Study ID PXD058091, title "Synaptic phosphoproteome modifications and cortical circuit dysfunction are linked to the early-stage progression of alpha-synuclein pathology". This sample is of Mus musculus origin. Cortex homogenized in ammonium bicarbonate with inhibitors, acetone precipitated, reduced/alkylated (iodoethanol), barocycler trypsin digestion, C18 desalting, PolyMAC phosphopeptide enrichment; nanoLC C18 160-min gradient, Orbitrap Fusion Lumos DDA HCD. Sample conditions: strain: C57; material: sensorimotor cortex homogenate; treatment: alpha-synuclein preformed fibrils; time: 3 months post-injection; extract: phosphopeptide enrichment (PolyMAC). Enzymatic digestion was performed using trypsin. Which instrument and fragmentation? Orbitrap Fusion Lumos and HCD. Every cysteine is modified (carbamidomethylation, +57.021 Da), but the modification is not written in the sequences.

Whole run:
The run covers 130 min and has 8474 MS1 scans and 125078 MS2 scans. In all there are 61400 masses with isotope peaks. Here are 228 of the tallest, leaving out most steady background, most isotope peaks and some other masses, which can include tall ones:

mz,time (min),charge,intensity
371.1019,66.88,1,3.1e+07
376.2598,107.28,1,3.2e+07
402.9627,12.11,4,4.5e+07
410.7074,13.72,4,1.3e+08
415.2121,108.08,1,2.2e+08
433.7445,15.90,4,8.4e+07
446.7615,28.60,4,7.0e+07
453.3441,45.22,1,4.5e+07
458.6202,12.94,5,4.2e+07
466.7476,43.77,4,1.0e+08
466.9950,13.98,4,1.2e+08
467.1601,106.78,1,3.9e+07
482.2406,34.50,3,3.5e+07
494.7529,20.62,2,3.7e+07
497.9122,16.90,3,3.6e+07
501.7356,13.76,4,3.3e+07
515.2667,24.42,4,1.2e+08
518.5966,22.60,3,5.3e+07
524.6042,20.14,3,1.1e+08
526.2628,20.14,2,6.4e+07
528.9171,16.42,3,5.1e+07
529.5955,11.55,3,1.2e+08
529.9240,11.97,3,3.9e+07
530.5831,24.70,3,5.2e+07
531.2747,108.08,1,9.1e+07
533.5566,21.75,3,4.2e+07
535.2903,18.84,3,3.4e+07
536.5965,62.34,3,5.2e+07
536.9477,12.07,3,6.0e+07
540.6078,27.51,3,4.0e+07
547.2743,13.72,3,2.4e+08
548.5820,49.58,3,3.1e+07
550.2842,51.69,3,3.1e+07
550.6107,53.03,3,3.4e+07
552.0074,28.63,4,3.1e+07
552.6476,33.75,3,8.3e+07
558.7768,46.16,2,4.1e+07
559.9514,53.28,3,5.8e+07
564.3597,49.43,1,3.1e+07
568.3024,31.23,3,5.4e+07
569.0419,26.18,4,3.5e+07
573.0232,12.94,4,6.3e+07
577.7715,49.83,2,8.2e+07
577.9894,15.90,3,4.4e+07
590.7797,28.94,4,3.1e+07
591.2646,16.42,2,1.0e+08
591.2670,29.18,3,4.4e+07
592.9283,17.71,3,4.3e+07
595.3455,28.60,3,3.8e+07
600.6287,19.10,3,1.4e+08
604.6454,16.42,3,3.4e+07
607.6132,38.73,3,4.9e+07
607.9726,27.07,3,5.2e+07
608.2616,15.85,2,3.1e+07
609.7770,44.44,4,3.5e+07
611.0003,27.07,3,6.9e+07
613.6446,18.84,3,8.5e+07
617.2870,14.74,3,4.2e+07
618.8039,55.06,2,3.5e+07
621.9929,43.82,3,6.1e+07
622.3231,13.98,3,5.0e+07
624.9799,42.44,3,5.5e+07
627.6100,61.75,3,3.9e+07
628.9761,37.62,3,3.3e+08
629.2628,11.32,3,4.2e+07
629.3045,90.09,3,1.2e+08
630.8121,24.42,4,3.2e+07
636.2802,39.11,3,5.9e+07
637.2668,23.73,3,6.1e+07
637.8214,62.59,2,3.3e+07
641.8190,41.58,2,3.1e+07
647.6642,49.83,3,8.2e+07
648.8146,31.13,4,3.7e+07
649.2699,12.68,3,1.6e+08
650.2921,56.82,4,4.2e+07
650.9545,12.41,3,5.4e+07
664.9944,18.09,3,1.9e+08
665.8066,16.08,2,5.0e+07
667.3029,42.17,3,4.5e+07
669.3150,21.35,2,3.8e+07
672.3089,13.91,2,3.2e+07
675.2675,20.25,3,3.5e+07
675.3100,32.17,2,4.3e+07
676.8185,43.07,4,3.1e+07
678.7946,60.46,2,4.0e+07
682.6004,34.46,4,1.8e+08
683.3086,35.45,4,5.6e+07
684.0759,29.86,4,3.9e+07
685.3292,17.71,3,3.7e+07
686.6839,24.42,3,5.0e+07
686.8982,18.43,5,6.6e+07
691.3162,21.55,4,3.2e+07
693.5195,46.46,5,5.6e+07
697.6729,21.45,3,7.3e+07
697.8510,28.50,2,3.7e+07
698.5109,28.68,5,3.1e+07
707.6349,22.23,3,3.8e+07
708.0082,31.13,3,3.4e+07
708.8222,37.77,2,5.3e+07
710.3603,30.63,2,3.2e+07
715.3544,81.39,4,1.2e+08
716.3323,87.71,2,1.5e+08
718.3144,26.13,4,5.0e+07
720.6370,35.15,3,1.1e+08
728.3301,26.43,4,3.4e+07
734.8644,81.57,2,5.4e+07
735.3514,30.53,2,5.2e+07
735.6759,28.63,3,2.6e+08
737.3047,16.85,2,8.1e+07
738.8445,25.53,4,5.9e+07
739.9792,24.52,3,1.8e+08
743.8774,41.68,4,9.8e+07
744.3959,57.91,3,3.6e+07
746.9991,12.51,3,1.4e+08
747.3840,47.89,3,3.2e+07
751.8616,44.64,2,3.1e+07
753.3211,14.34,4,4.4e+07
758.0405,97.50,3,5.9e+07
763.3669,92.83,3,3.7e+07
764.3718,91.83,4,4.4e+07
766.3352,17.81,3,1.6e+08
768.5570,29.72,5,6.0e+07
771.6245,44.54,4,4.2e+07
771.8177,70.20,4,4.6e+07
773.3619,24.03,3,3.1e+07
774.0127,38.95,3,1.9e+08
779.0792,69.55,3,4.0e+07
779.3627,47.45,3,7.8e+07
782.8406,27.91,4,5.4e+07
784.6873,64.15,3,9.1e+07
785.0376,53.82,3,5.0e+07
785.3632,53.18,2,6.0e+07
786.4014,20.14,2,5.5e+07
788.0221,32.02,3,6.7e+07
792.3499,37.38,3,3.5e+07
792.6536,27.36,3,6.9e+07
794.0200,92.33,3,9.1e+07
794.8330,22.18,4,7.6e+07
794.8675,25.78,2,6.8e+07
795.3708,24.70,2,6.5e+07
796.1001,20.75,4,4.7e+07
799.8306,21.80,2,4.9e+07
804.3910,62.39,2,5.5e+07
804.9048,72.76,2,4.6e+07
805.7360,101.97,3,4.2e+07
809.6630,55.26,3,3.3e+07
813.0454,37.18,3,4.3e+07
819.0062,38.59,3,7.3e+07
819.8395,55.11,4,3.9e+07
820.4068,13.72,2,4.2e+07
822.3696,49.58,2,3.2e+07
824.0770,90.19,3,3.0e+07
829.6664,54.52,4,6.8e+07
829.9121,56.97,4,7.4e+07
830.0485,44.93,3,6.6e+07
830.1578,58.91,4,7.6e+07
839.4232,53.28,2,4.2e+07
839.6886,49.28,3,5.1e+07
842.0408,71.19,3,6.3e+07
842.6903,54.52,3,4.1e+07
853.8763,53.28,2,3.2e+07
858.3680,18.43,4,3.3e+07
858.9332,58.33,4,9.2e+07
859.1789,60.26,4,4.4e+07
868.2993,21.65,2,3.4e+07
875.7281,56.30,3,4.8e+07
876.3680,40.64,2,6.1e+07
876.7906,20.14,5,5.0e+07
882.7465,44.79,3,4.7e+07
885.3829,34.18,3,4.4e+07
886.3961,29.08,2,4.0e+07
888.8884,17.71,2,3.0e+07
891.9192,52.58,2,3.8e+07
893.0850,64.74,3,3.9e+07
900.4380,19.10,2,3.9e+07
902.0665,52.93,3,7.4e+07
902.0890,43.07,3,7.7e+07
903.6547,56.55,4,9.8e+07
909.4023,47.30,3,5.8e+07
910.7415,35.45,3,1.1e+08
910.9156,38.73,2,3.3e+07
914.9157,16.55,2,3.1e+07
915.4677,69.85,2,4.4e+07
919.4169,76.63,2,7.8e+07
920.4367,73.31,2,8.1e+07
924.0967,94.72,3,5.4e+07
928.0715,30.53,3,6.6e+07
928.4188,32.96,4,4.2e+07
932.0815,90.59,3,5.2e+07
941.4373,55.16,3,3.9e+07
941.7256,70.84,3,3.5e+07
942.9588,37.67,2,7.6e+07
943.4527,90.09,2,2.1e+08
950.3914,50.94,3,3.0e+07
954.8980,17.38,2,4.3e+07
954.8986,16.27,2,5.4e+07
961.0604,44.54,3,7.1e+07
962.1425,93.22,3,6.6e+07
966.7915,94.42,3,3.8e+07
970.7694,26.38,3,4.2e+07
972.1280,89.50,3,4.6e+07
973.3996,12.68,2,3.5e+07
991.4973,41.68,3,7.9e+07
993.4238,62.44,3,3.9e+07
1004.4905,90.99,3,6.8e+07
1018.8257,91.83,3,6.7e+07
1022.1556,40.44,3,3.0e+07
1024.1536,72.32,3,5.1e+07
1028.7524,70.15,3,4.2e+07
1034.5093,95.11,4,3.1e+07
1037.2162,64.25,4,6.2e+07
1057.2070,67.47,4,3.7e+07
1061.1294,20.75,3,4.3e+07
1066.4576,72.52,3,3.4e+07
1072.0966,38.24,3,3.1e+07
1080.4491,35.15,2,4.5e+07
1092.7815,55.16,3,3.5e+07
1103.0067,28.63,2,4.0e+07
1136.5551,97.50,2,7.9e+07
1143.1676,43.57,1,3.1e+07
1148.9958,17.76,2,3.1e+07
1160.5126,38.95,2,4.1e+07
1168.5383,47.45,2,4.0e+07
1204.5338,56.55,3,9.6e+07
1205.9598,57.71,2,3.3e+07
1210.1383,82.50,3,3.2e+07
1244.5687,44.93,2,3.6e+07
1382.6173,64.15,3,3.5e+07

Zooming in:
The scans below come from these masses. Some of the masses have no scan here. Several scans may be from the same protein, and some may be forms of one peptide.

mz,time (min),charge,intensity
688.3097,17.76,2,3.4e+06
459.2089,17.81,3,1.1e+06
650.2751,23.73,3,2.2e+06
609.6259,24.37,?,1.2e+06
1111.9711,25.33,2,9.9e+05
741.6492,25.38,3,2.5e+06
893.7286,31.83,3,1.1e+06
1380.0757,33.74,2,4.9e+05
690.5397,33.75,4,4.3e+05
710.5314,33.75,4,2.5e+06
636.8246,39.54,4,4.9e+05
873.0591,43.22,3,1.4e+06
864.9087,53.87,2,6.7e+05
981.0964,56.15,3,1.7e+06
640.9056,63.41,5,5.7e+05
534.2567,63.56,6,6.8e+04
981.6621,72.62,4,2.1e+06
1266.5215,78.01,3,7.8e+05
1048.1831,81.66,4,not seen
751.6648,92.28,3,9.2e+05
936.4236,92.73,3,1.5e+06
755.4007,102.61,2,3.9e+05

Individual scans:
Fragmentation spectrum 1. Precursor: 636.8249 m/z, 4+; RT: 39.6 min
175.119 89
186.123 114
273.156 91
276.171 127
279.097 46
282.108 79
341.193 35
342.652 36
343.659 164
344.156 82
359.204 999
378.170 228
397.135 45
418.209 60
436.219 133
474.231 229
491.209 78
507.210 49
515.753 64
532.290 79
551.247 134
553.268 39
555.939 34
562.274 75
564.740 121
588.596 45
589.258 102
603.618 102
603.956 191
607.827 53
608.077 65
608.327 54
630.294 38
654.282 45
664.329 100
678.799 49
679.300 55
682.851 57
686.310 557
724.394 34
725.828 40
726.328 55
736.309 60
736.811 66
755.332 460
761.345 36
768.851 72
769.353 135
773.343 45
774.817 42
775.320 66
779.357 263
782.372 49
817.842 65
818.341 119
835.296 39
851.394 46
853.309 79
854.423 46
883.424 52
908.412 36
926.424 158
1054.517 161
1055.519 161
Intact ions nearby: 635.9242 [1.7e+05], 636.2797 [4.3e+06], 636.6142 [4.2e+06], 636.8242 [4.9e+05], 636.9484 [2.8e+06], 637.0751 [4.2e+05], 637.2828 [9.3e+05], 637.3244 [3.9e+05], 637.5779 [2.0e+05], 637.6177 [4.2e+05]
Fragment annotation:
  418.209 y(3)-NH3
  532.290 y(4)
  682.851 b(13)++
  854.423 b(8)
  1055.519 b(20)++
Leading candidate: M[Oxidation]ERPGPGIKPGEVVATS[Phospho]PLPCKK, 50%; M[Oxidation]ERPGPGIKPGEVVAT[Phospho]SPLPCKK, 10%

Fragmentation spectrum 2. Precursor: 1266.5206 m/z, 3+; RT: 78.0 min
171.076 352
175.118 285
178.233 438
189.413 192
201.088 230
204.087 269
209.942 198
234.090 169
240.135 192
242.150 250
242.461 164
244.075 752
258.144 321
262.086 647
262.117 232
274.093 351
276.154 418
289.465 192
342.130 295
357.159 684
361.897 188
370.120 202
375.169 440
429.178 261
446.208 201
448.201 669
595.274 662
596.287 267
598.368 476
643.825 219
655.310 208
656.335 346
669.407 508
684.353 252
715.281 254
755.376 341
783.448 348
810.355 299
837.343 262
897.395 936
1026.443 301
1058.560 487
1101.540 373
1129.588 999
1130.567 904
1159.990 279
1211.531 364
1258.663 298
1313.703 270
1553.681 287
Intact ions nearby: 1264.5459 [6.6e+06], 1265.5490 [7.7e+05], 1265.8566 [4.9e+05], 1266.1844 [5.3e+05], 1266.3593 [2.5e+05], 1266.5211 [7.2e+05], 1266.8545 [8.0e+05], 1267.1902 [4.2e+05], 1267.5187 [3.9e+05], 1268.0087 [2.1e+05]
Fragment annotation:
  234.090 a(2)
  242.150 int IAG
  244.075 b(2)-H2O
  258.144 y(2)-H2O
  262.086 b(2)
  276.154 y(2)
  342.130 int PED
  357.159 b(3)-H2O
  375.169 b(3)
  446.208 b(4)
  448.201 y(4)
  595.274 y(5)
  810.355 y(7)
  897.395 y(8)
  1211.531 y(10)
Leading candidate: CTIAGVAYGHVPEPEDYGCS[Phospho]PDEWQSSQFGDEK as its M+2 isotope, 65%; CTIAGVAY[Phospho]GHVPEPEDYGCSPDEWQSSQFGDEK as its M+2 isotope, 15%; CTIAGVAYGHVPEPEDY[Phospho]GCSPDEWQSSQFGDEK as its M+2 isotope, 5%

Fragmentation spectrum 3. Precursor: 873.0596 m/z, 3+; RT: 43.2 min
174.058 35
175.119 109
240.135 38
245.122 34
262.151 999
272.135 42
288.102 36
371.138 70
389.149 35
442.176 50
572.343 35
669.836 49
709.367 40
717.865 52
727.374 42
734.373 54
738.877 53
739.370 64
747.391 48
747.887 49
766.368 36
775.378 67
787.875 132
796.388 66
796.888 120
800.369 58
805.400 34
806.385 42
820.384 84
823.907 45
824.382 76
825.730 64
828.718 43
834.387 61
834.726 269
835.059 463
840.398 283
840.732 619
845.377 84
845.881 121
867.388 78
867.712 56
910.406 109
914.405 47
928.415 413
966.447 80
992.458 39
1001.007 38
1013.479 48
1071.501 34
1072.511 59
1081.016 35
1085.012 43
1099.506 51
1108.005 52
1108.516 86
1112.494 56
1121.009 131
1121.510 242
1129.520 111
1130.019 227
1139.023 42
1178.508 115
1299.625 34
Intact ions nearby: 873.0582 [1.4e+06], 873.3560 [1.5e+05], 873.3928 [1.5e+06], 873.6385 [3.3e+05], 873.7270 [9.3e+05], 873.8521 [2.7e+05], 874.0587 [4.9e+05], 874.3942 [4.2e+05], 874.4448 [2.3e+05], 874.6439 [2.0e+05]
Fragment annotation:
  174.058 b(1)
  175.119 y(1)
  245.122 y(2)-NH3
  262.151 y(2)
  272.135 int RD
  288.102 b(2)
  371.138 b(3)-H2O
  389.149 b(3)
  442.176 b(4)-H2O
  738.877 b(13)-H3PO4++
  787.875 b(13)++
  796.388 b(14)-H3PO4++
  796.888 b(14)-H3PO4++ iso1
  800.369 b(7)
  840.398 p-H3PO4+++
  840.732 p-H3PO4+++ iso1
  845.377 b(14)++
  845.881 b(14)++ iso1
  867.388 p-NH3+++
  910.406 y(8)-H2O
  928.415 y(8)
  966.447 b(9)-H3PO4
  1112.494 b(19)-NH3++
  1121.009 b(19)++
  1121.510 b(19)++ iso1
  1129.520 b(20)-H3PO4++
  1130.019 b(20)-H3PO4++ iso1
  1178.508 b(20)++
Leading candidate: [Acetyl]-MNTAPSRPS[Phospho]PTRRDPYSFGDSR, 80%; [Acetyl]-MNTAPSRPSPT[Phospho]RRDPYSFGDSR, 10%

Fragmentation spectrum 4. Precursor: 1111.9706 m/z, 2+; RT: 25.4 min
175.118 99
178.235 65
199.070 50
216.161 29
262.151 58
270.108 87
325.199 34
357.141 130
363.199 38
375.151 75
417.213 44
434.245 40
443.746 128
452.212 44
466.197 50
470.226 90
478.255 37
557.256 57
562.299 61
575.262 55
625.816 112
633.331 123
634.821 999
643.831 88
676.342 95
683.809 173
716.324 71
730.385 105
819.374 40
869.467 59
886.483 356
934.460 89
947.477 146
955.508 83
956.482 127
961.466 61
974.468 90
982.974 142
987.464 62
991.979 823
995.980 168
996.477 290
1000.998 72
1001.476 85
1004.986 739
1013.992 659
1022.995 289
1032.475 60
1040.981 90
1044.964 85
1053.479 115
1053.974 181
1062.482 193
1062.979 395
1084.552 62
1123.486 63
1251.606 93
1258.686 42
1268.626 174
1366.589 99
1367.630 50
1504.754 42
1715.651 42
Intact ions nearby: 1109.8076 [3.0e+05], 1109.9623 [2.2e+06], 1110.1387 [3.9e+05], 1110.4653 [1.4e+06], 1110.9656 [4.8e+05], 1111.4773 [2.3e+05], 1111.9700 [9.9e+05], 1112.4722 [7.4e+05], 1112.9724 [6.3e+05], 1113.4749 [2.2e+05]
Fragment annotation:
  175.118 y(1)
  199.070 b(2)-H2O
  262.151 y(2)
  270.108 b(3)-H2O
  325.199 int PRA
  357.141 b(4)-H2O
  363.199 y(3)
  375.151 b(4)
  417.213 y(4)-NH3
  470.226 b(5)-H2O
  557.256 b(6)-H2O
  562.299 y(5)
  575.262 b(6)
  633.331 y(6)
  634.821 y(12)-H3PO4++
  683.809 y(12)++
  819.374 y(15)-H3PO4++
  869.467 y(8)-NH3
  886.483 y(8)
  955.508 y(9)-H3PO4
  1053.479 y(9)
  1062.979 p-H3PO4++
  1084.552 y(10)-H3PO4
  1268.626 y(12)-H3PO4
Leading candidate: DTASLSTT[Phospho]PSES[Phospho]PRAQATSR, 85%; DTASLS[Phospho]TTPSES[Phospho]PRAQATSR, 5%

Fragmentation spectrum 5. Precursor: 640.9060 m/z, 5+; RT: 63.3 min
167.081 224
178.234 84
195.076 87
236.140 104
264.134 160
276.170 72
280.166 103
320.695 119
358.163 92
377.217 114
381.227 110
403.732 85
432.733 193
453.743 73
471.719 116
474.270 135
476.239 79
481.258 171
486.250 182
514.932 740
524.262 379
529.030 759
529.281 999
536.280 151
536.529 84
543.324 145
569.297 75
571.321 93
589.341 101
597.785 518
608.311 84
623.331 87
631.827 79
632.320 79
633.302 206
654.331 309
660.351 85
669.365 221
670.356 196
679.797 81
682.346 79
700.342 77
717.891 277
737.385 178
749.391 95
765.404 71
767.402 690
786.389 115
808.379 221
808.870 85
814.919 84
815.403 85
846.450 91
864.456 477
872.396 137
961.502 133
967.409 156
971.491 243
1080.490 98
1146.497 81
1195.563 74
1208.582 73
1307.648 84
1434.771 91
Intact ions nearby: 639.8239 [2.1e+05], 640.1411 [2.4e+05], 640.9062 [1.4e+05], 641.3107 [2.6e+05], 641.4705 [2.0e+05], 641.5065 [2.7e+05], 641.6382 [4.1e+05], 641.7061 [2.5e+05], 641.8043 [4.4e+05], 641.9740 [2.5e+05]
Fragment annotation:
  358.163 int DEL
  381.227 y(3)
  432.733 y(8)++
  481.258 y(9)++
  569.297 y(5)
  597.785 b(10)++
  654.331 b(11)++
  669.365 y(13)-H3PO4++
  670.356 y(6)
  717.891 y(14)-H3PO4++
  749.391 y(7)-H2O
  767.402 y(7)
  815.403 y(15)++
  846.450 y(8)-H2O
  864.456 y(8)
  961.502 y(9)
  1307.648 b(11)
  1434.771 y(14)-H3PO4
Leading candidate: VKEVHDELEDLPS[Phospho]PPPPLS[Phospho]PPPTTSPHK, 90%

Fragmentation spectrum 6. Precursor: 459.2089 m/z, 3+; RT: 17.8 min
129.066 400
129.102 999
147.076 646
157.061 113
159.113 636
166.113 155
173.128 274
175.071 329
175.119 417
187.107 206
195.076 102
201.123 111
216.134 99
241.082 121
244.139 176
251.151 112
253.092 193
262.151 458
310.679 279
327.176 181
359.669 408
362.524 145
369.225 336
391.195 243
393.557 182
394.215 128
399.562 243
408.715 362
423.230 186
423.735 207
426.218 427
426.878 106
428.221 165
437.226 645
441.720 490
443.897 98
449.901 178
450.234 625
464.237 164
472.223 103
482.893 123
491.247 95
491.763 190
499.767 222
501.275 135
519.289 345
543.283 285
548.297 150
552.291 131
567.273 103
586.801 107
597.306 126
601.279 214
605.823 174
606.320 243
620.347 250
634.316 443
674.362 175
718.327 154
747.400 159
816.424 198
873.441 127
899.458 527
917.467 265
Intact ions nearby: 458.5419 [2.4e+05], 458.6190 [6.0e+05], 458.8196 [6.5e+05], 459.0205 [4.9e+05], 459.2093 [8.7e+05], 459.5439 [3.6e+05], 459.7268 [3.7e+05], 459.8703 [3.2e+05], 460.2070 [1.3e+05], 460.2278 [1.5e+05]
Fragment annotation:
  147.076 a(2)
  157.061 b(2)-H2O
  175.071 b(2)
  175.119 y(1)
  244.139 y(2)-H2O
  262.151 y(2)
  391.195 y(3)
  408.715 y(7)-H3PO4++
  501.275 y(4)-H2O
  519.289 y(4)
  552.291 y(10)-H3PO4++
  601.279 y(10)++
  634.316 y(5)
  747.400 y(6)
  816.424 y(7)-H3PO4
  917.467 y(8)-H3PO4
Leading candidate: SSSVTS[Phospho]IDKESR, 98%

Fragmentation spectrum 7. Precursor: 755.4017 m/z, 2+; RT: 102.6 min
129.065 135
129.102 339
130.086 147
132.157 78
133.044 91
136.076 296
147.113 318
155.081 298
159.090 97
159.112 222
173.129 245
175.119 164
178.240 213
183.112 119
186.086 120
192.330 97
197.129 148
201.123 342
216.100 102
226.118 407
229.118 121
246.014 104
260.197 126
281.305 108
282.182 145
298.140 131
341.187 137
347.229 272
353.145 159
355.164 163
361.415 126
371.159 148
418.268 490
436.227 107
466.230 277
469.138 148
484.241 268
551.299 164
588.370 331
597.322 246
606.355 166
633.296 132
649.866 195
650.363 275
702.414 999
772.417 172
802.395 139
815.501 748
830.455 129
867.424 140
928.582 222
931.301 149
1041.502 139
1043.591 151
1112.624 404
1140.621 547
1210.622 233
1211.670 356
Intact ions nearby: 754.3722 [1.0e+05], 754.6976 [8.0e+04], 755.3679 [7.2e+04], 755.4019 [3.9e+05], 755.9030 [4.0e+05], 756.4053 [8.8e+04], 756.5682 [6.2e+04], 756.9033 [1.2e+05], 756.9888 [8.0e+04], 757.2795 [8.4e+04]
Fragment annotation:
  129.102 y(1)-H2O
  130.086 y(1)-NH3
  147.113 y(1)
  173.129 a(2)
  183.112 b(2)-H2O
  201.123 b(2)
  229.118 int DL
  260.197 y(2)
  282.182 b(3)-H2O
  347.229 y(3)
  418.268 y(4)
  484.241 b(5)-H3PO4
  588.370 y(6)
  597.322 b(6)-H3PO4
  606.355 y(12)-H3PO4++
  649.866 y(13)-H3PO4++
  650.363 y(13)-H3PO4++ iso1
  702.414 y(7)
  815.501 y(8)
  928.582 y(9)
  1112.624 y(11)-H3PO4
  1210.622 y(11)
Leading candidate: ISVS[Phospho]DLINGIASLK, 99%

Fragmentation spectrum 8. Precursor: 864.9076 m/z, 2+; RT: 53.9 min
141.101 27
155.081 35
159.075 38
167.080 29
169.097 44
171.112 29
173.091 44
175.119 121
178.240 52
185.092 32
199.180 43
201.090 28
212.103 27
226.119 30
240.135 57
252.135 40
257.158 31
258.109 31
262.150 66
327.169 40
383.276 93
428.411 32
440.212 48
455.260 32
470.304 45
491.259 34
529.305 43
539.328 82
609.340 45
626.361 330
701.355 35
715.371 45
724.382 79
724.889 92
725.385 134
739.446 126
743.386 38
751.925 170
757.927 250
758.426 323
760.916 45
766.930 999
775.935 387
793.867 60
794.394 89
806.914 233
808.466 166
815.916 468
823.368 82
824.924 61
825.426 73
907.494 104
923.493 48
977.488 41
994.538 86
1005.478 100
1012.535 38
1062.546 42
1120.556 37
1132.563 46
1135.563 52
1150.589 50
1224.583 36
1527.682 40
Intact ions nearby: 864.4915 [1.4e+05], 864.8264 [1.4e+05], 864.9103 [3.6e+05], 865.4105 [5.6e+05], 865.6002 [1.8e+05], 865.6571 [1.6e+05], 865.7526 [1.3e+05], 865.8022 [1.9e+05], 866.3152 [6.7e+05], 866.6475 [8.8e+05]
Fragment annotation:
  175.119 y(1)
  199.180 a(2)
  252.135 int PGP
  262.150 y(2)
  383.276 b(3)
  455.260 y(4)-NH3
  470.304 b(4)
  529.305 y(5)
  539.328 b(5)-H3PO4
  609.340 y(6)-NH3
  626.361 y(6)
  725.385 b(7)-H3PO4
  739.446 y(7)
  808.466 y(8)-H3PO4
  815.916 p-H3PO4++
  823.368 b(7)
  923.493 y(9)-H3PO4
  994.538 y(10)-H3PO4
  1005.478 b(9)-H3PO4
Leading candidate: LLRSS[Phospho]ADS[Phospho]LPGPISR, 80%; LLRS[Phospho]SADS[Phospho]LPGPISR, 15%

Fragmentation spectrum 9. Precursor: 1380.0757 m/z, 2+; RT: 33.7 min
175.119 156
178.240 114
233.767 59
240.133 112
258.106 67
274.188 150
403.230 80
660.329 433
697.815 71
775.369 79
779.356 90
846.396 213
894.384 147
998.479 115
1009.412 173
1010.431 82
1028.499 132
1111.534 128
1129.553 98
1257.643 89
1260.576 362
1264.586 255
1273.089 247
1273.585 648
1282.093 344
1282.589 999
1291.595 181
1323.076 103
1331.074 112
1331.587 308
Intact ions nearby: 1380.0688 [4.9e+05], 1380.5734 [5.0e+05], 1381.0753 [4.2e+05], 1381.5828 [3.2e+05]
Fragment annotation:
  175.119 y(1)
  258.106 b(3)
  274.188 y(2)
  403.230 y(3)
  660.329 y(5)
  779.356 b(7)
  846.396 y(7)
  894.384 b(8)
  1009.412 b(9)
  1028.499 y(9)-H3PO4
  1129.553 y(10)-H3PO4
  1257.643 y(11)-H3PO4
  1331.074 p-H3PO4++
  1331.587 p-H3PO4++ iso1
Leading candidate: AEGYEKTDDVS[Phospho]EKTS[Phospho]LADQEEVR, 80%; AEGYEKTDDVS[Phospho]EKT[Phospho]SLADQEEVR, 15%

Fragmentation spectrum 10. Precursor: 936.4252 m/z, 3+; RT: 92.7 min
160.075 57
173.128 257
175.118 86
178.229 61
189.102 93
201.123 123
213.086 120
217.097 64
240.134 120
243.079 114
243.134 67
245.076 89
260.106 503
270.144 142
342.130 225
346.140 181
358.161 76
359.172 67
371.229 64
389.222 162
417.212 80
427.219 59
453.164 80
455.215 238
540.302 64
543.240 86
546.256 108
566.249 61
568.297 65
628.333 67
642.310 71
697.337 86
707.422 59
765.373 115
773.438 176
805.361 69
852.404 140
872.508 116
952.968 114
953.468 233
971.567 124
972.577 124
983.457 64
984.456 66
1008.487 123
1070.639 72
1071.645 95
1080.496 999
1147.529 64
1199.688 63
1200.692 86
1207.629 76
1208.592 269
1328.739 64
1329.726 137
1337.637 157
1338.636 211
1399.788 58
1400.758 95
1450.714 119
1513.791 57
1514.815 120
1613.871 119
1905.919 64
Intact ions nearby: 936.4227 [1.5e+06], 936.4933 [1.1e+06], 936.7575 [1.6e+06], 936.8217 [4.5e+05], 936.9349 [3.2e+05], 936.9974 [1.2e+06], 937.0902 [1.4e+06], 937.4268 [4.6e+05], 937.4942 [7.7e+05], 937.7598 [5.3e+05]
Fragment annotation:
  173.128 a(2)
  175.118 y(1)
  201.123 b(2)
  270.144 b(3)-H3PO4
  342.130 int PDE
  358.161 int DEL
  371.229 int LEK
  417.212 b(4)-H3PO4
  455.215 int PDEL
  546.256 b(5)-H3PO4
  568.297 int PDELL
  697.337 int PDELLE
  765.373 y(6)
  805.361 b(7)-H3PO4
  852.404 y(7)
  952.968 y(16)++
  953.468 y(16)++ iso1
  1008.487 y(17)-NH3++
  1080.496 y(9)
  1208.592 y(10)
  1337.637 y(11)
  1338.636 y(11) iso1
  1450.714 y(12)
Leading candidate: SLS[Phospho]FEMQPDELLEKPMSPMQYAR, 90%; S[Phospho]LSFEMQPDELLEKPMSPMQYAR, 5%
Likely interfering peptide: MQVNAEEVVVGDLVEIK, charge 2, m/z 936.50; its peaks: b(2) 260.106, b(3) 359.172, y(7) 773.438, y(8) 872.508, y(10) 1070.639, y(11) 1199.688, y(12) 1328.739

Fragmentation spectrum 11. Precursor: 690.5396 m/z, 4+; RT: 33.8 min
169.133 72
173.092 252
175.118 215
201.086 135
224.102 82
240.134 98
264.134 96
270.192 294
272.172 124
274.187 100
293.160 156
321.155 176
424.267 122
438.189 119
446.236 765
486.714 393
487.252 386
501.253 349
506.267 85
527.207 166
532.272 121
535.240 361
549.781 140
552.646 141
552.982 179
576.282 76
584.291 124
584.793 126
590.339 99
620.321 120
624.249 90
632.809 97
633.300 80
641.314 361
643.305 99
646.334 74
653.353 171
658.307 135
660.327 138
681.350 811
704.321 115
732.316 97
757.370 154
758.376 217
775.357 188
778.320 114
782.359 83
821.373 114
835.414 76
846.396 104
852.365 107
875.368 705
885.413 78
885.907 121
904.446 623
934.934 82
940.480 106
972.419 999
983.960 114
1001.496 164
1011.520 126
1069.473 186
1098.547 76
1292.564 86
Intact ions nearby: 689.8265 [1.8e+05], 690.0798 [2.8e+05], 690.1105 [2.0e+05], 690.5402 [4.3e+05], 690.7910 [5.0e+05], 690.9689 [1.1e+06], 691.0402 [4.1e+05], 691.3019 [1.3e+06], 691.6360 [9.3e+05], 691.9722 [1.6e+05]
Fragment annotation:
  173.092 a(2)
  175.118 y(1)
  201.086 b(2)
  274.187 y(2)
  532.272 y(4)
  643.305 y(5)-NH3
  660.327 y(5)
  775.357 y(6)
  846.396 y(7)
Leading candidate: AEGYEKTDDVS[Phospho]EKTS[Phospho]LADQEEVR, 20%; AEGYEKT[Phospho]DDVS[Phospho]EKTSLADQEEVR, 15%; AEGYEKT[Phospho]DDVSEKTS[Phospho]LADQEEVR, 15%; AEGYEKTDDVS[Phospho]EKT[Phospho]SLADQEEVR, 10%

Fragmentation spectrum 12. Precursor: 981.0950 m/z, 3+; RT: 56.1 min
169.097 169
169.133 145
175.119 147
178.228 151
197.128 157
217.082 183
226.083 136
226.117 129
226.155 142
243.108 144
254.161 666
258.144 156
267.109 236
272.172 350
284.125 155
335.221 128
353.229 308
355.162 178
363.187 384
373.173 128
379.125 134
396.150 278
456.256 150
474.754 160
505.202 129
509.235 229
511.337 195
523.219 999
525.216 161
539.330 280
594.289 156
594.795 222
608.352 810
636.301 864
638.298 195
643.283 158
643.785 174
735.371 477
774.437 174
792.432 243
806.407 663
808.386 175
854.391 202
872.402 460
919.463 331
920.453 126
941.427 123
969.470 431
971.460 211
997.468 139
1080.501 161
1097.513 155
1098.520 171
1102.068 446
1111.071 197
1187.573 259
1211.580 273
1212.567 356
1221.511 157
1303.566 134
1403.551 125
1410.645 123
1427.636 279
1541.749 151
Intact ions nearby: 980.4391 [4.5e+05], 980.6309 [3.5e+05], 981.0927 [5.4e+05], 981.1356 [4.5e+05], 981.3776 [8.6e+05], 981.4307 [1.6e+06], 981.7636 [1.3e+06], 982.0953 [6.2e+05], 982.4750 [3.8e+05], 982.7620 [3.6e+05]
Fragment annotation:
  169.133 int PV-CO
  197.128 int PV
  217.082 int SE
  243.108 int NQ
  254.161 b(2)
  258.144 y(2)-H2O
  335.221 b(3)-H2O
  353.229 b(3)
  363.187 y(3)
  505.202 y(4)-H2O
  511.337 a(5)
  523.219 y(4)
  539.330 b(5)
  608.352 b(6)-H3PO4
  636.301 y(5)
  735.371 y(6)
  792.432 b(8)-H3PO4
  806.407 y(7)
  872.402 b(8)-H2O
  969.470 y(8)
  1080.501 y(9)-NH3
  1211.580 y(10)
  1303.566 b(12)-H3PO4
  1427.636 y(12)
Leading candidate: RPVSVS[Phospho]PSSS[Phospho]QEISENQYAVICSEK, 45%; RPVSVS[Phospho]PSS[Phospho]SQEISENQYAVICSEK, 35%; RPVSVS[Phospho]PS[Phospho]SSQEISENQYAVICSEK, 15%

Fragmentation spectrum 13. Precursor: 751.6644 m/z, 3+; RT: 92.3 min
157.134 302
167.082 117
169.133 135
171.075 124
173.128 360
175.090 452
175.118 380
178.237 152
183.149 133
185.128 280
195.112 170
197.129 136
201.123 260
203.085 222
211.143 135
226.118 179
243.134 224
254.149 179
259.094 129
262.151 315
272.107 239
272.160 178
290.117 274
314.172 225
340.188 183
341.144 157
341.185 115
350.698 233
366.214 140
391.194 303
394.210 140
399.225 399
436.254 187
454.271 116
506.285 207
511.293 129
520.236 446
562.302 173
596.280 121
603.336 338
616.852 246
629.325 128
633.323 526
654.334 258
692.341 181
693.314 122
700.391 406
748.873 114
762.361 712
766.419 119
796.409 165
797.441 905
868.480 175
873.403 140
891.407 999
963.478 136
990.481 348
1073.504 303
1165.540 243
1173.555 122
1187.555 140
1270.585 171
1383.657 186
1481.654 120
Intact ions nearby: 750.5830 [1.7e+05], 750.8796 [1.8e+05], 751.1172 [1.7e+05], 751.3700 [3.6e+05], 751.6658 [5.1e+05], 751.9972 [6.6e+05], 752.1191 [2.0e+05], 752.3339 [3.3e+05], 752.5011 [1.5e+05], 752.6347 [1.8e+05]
Fragment annotation:
  175.090 a(2)
  175.118 y(1)
  203.085 b(2)
  254.149 int SIA-H2O
  262.151 y(2)
  272.107 b(3)-H2O
  272.160 int SIA
  290.117 b(3)
  391.194 y(3)
  520.236 y(4)
  633.323 y(5)
  762.361 y(6)
  873.403 y(7)-H2O
  891.407 y(7)
  990.481 y(8)
  1073.504 y(9)-H3PO4
  1165.540 b(11)-H3PO4
  1187.555 y(10)-H3PO4
  1481.654 y(12)-H2O
Leading candidate: AMSIAS[Phospho]ILTNT[Phospho]VEELEESR, 65%; AMSIASILT[Phospho]NT[Phospho]VEELEESR, 25%; AMSIAS[Phospho]ILT[Phospho]NTVEELEESR, 5%

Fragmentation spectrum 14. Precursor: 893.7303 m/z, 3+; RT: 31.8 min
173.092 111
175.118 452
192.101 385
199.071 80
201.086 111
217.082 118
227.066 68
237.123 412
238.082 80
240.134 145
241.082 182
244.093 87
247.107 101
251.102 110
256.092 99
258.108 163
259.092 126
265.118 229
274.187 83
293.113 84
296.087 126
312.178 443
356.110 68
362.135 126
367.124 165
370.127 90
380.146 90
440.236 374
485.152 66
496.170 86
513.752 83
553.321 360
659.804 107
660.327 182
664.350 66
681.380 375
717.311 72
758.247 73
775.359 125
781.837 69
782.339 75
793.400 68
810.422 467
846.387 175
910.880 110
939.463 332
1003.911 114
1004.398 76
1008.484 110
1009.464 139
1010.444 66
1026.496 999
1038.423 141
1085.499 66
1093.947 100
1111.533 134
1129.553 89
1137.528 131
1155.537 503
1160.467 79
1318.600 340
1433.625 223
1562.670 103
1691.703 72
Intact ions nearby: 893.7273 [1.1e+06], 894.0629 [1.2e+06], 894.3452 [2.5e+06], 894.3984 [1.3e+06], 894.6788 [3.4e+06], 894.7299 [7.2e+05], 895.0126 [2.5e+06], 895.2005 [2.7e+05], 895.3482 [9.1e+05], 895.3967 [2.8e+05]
Fragment annotation:
  173.092 a(2)
  175.118 y(1)
  201.086 b(2)
  258.108 b(3)
  274.187 y(2)
  660.327 y(5)
  775.359 y(6)
  846.387 y(7)
  1129.553 y(10)-H3PO4
Leading candidate: AEGYEKTDDVSEKTS[Phospho]LADQEEVR, 55%; AEGYEKTDDVSEKT[Phospho]SLADQEEVR, 25%

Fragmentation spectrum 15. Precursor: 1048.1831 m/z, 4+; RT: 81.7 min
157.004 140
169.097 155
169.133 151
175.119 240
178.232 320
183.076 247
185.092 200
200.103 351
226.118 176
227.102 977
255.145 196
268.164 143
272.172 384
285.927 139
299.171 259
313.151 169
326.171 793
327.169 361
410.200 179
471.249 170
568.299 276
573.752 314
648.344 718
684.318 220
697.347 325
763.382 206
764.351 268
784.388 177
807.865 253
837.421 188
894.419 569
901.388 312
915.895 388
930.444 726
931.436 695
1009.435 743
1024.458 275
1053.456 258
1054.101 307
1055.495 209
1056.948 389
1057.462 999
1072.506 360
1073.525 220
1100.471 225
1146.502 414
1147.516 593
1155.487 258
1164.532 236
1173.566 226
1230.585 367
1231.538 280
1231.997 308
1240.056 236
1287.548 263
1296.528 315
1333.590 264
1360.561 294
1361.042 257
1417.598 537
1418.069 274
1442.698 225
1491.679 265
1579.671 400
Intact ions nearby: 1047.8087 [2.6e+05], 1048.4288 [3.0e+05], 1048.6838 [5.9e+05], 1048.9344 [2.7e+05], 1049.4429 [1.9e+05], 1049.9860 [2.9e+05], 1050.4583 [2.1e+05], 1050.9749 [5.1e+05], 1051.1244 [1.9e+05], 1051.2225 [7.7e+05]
Fragment annotation:
  175.119 y(1)
  183.076 b(2)-NH3
  200.103 b(2)
  255.145 y(2)-NH3
  272.172 y(2)
  326.171 int PEV
  568.299 int PEVLE
  573.752 y(9)++
  648.344 y(5)
  763.382 y(6)
  894.419 y(7)
  1009.435 y(8)
  1056.948 y(19)++
  1100.471 y(20)++
  1146.502 y(9)
Leading candidate: AQSAS[Phospho]VES[Phospho]IPEVLEECTSPADHSDSASVHDMDYVNPR, 35%; AQS[Phospho]ASVES[Phospho]IPEVLEECTSPADHSDSASVHDMDYVNPR, 20%; AQS[Phospho]AS[Phospho]VESIPEVLEECTSPADHSDSASVHDMDYVNPR, 15%; AQSAS[Phospho]VESIPEVLEECT[Phospho]SPADHSDSASVHDMDYVNPR, 5%

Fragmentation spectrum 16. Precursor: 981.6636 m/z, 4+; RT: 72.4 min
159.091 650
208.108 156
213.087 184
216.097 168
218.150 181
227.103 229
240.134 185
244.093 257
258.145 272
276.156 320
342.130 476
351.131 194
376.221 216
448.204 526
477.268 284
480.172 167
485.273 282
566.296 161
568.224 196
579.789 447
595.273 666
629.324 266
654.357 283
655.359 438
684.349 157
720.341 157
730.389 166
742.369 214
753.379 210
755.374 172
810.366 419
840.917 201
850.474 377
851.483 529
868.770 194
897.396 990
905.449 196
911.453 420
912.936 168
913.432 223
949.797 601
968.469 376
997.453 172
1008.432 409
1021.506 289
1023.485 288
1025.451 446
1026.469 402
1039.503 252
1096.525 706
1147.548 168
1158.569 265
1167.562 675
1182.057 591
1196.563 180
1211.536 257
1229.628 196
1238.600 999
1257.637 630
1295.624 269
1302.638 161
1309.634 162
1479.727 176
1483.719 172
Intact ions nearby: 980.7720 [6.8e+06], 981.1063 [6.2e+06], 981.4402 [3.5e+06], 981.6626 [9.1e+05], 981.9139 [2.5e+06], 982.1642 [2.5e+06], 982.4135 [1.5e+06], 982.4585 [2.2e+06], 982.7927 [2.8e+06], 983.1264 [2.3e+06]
Fragment annotation:
  159.091 Imm-W
  258.145 y(2)-H2O
  276.156 y(2)
  342.130 int PED
  448.204 y(4)
  568.224 int PEPED
  579.789 b(11)++
  595.273 y(5)
  629.324 b(12)++
  730.389 b(7)
  742.369 b(14)++
  810.366 y(7)
  897.396 y(8)
  912.936 b(17)++
  913.432 b(17)++ iso1
  1008.432 y(9)-NH3
  1021.506 b(10)
  1025.451 y(9)
  1158.569 b(11)
  1211.536 y(10)
  1257.637 b(12)
  1483.719 b(14)
Leading candidate: KCTIAGVAYGHVPEPEDY[Phospho]GCSPDEWQSSQFGDEK, 50%; KCTIAGVAYGHVPEPEDYGCS[Phospho]PDEWQSSQFGDEK, 35%

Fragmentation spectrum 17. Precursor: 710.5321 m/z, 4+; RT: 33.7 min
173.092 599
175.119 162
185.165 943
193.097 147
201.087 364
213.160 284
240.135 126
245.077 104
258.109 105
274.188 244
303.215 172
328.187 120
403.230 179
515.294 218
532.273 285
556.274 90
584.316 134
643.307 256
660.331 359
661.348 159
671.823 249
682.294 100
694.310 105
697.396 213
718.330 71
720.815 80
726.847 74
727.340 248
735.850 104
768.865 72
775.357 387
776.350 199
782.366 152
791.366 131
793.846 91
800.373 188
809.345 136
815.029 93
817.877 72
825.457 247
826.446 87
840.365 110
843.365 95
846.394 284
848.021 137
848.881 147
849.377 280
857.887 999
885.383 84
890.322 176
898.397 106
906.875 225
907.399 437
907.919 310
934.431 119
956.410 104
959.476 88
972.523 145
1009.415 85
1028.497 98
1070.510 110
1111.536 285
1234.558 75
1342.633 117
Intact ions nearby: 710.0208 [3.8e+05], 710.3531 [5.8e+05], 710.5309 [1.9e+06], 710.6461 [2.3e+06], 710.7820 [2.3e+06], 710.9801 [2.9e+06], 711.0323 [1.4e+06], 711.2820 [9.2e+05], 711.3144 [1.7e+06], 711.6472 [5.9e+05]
Fragment annotation:
  173.092 a(2)
  175.119 y(1)
  201.087 b(2)
  258.109 b(3)
  274.188 y(2)
  403.230 y(3)
  532.273 y(4)
  643.307 y(5)-NH3
  660.331 y(5)
  775.357 y(6)
  846.394 y(7)
  959.476 y(8)
  1009.415 b(9)
  1028.497 y(9)-H3PO4
Leading candidate: AEGYEKTDDVS[Phospho]EKT[Phospho]S[Phospho]LADQEEVR, 65%; AEGYEKT[Phospho]DDVS[Phospho]EKTS[Phospho]LADQEEVR, 10%

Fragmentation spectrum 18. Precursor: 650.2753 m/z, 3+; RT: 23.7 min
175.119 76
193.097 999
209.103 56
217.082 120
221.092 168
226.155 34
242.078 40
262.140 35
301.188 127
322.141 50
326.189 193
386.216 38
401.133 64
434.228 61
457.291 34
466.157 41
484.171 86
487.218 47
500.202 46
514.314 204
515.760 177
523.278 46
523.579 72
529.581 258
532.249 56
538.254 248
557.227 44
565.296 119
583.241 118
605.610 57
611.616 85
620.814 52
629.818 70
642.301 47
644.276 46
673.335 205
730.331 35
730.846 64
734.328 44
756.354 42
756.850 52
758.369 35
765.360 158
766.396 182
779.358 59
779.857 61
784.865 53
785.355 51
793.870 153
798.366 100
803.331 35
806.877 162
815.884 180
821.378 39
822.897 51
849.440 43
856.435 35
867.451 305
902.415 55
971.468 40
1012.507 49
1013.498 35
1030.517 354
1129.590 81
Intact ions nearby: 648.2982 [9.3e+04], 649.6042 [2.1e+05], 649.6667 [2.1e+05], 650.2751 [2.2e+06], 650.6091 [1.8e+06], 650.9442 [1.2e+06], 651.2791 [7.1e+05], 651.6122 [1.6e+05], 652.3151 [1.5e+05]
Fragment annotation:
  193.097 a(2)
  217.082 int SE
  221.092 b(2)
  301.188 y(3)
  322.141 b(3)
  326.189 y(6)++
  434.228 y(8)++
  457.291 y(4)
  514.314 y(5)
  515.760 y(9)++
  565.296 y(10)++
  620.814 y(11)-H2O++
  629.818 y(11)++
  644.276 p-H2O+++
  673.335 y(12)++
  730.846 y(13)++
  765.360 y(14)-H3PO4++
  766.396 y(7)
  815.884 y(15)-H3PO4++
  849.440 y(8)-H2O
  867.451 y(8)
  1012.507 y(9)-H2O
  1013.498 y(9)-NH3
  1030.517 y(9)
  1129.590 y(10)
Leading candidate: GYTS[Phospho]DSEVYTDHGRPGK, 99%

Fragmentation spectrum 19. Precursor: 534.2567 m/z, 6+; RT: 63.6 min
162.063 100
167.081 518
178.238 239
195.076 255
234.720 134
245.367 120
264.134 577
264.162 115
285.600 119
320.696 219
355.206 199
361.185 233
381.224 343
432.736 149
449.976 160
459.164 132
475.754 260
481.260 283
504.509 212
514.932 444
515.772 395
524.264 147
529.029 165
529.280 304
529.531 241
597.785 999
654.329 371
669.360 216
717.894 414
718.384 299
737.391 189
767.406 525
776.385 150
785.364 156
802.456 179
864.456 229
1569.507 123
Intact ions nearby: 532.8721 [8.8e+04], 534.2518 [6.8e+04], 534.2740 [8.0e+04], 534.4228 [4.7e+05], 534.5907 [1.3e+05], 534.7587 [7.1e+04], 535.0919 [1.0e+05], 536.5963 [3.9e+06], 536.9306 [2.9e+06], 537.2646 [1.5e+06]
Same neutral mass as scan 5, at another charge and at about the same time. Recurring here: that scan's b(10)++, b(11)++, y(3), y(7), y(8), y(8)++ and y(9)++.
Fragment annotation:
  381.224 y(3)
  432.736 y(8)++
  459.164 int PS[Phospho]PP
  475.754 b(8)++
  481.260 y(9)++
  515.772 y(10)-H3PO4++
  597.785 b(10)++
  654.329 b(11)++
  669.360 y(13)-H3PO4++
  717.894 y(14)-H3PO4++
  767.406 y(7)
  864.456 y(8)
Leading candidate: VKEVHDELEDLPS[Phospho]PPPPLS[Phospho]PPPTTSPHK, 90%

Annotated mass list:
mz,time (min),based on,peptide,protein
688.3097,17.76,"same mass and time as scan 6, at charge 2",SSSVTS[Phospho]IDKESR,Stxbp5
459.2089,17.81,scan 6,SSSVTS[Phospho]IDKESR,Stxbp5
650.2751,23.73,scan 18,GYTS[Phospho]DSEVYTDHGRPGK,Gbf1
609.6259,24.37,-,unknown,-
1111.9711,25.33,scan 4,DTASLSTT[Phospho]PSES[Phospho]PRAQATSR (site uncertain),Gphn
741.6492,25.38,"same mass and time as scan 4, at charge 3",DTASLSTT[Phospho]PSES[Phospho]PRAQATSR (site uncertain),Gphn
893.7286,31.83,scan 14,AEGYEKTDDVSEKTS[Phospho]LADQEEVR (uncertain),"Atp8a1, if the peptide is right"
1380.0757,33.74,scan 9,AEGYEKTDDVS[Phospho]EKTS[Phospho]LADQEEVR (site uncertain),Atp8a1
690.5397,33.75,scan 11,AEGYEKTDDVS[Phospho]EKTS[Phospho]LADQEEVR (only a guess),"Atp8a1, if the peptide is right"
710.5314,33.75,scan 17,AEGYEKTDDVS[Phospho]EKT[Phospho]S[Phospho]LADQEEVR (uncertain),"Atp8a1, if the peptide is right"
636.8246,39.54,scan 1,M[Oxidation]ERPGPGIKPGEVVATS[Phospho]PLPCKK (uncertain),"Isyna1, if the peptide is right"
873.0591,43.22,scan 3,[Acetyl]-MNTAPSRPS[Phospho]PTRRDPYSFGDSR (site uncertain),Ncoa5
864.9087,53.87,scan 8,LLRSS[Phospho]ADS[Phospho]LPGPISR (site uncertain),Ncoa5
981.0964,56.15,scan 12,RPVSVS[Phospho]PSSS[Phospho]QEISENQYAVICSEK (site uncertain),Stxbp5
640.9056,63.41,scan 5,VKEVHDELEDLPS[Phospho]PPPPLS[Phospho]PPPTTSPHK,Gphn
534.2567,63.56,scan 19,VKEVHDELEDLPS[Phospho]PPPPLS[Phospho]PPPTTSPHK,Gphn
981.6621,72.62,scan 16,KCTIAGVAYGHVPEPEDY[Phospho]GCSPDEWQSSQFGDEK (site uncertain),Atp8a1
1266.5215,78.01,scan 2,CTIAGVAYGHVPEPEDYGCS[Phospho]PDEWQSSQFGDEK as its M+2 isotope (site uncertain),Atp8a1
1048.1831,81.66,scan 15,AQSAS[Phospho]VES[Phospho]IPEVLEECTSPADHSDSASVHDMDYVNPR (only a guess),"Gbf1, if the peptide is right"
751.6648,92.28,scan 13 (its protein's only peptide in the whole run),AMSIAS[Phospho]ILTNT[Phospho]VEELEESR (site uncertain),Scn1a (rests on one peptide)
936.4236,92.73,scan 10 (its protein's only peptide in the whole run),SLS[Phospho]FEMQPDELLEKPMSPMQYAR (site uncertain),Ivns1abp (rests on one peptide)
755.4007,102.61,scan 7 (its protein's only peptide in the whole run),ISVS[Phospho]DLINGIASLK,Cd47 (rests on one peptide)

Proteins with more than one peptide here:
- Scans 2, 9 and 16: 3 peptides of Phospholipid-transporting ATPase IA (Atp8a1, P70704). These scans cover residues 15-37 and 423-456 of its 1164 residues. Scans 11, 14 and 17 may belong here too.
- Scans 3 and 8: 2 peptides of Nuclear receptor coactivator 5 (Ncoa5, Q91W39). These scans cover residues 1-22 and 374-388 of its 579 residues.
- Scans 4, 5 and 19: 2 peptides of Gephyrin (Gphn, Q8BUV3). These scans cover residues 176-203 and 259-278 of its 769 residues.
- Scans 6 and 12: 2 peptides of Syntaxin-binding protein 5 (Stxbp5, Q8K400). These scans cover residues 781-792 and 898-922 of its 1152 residues.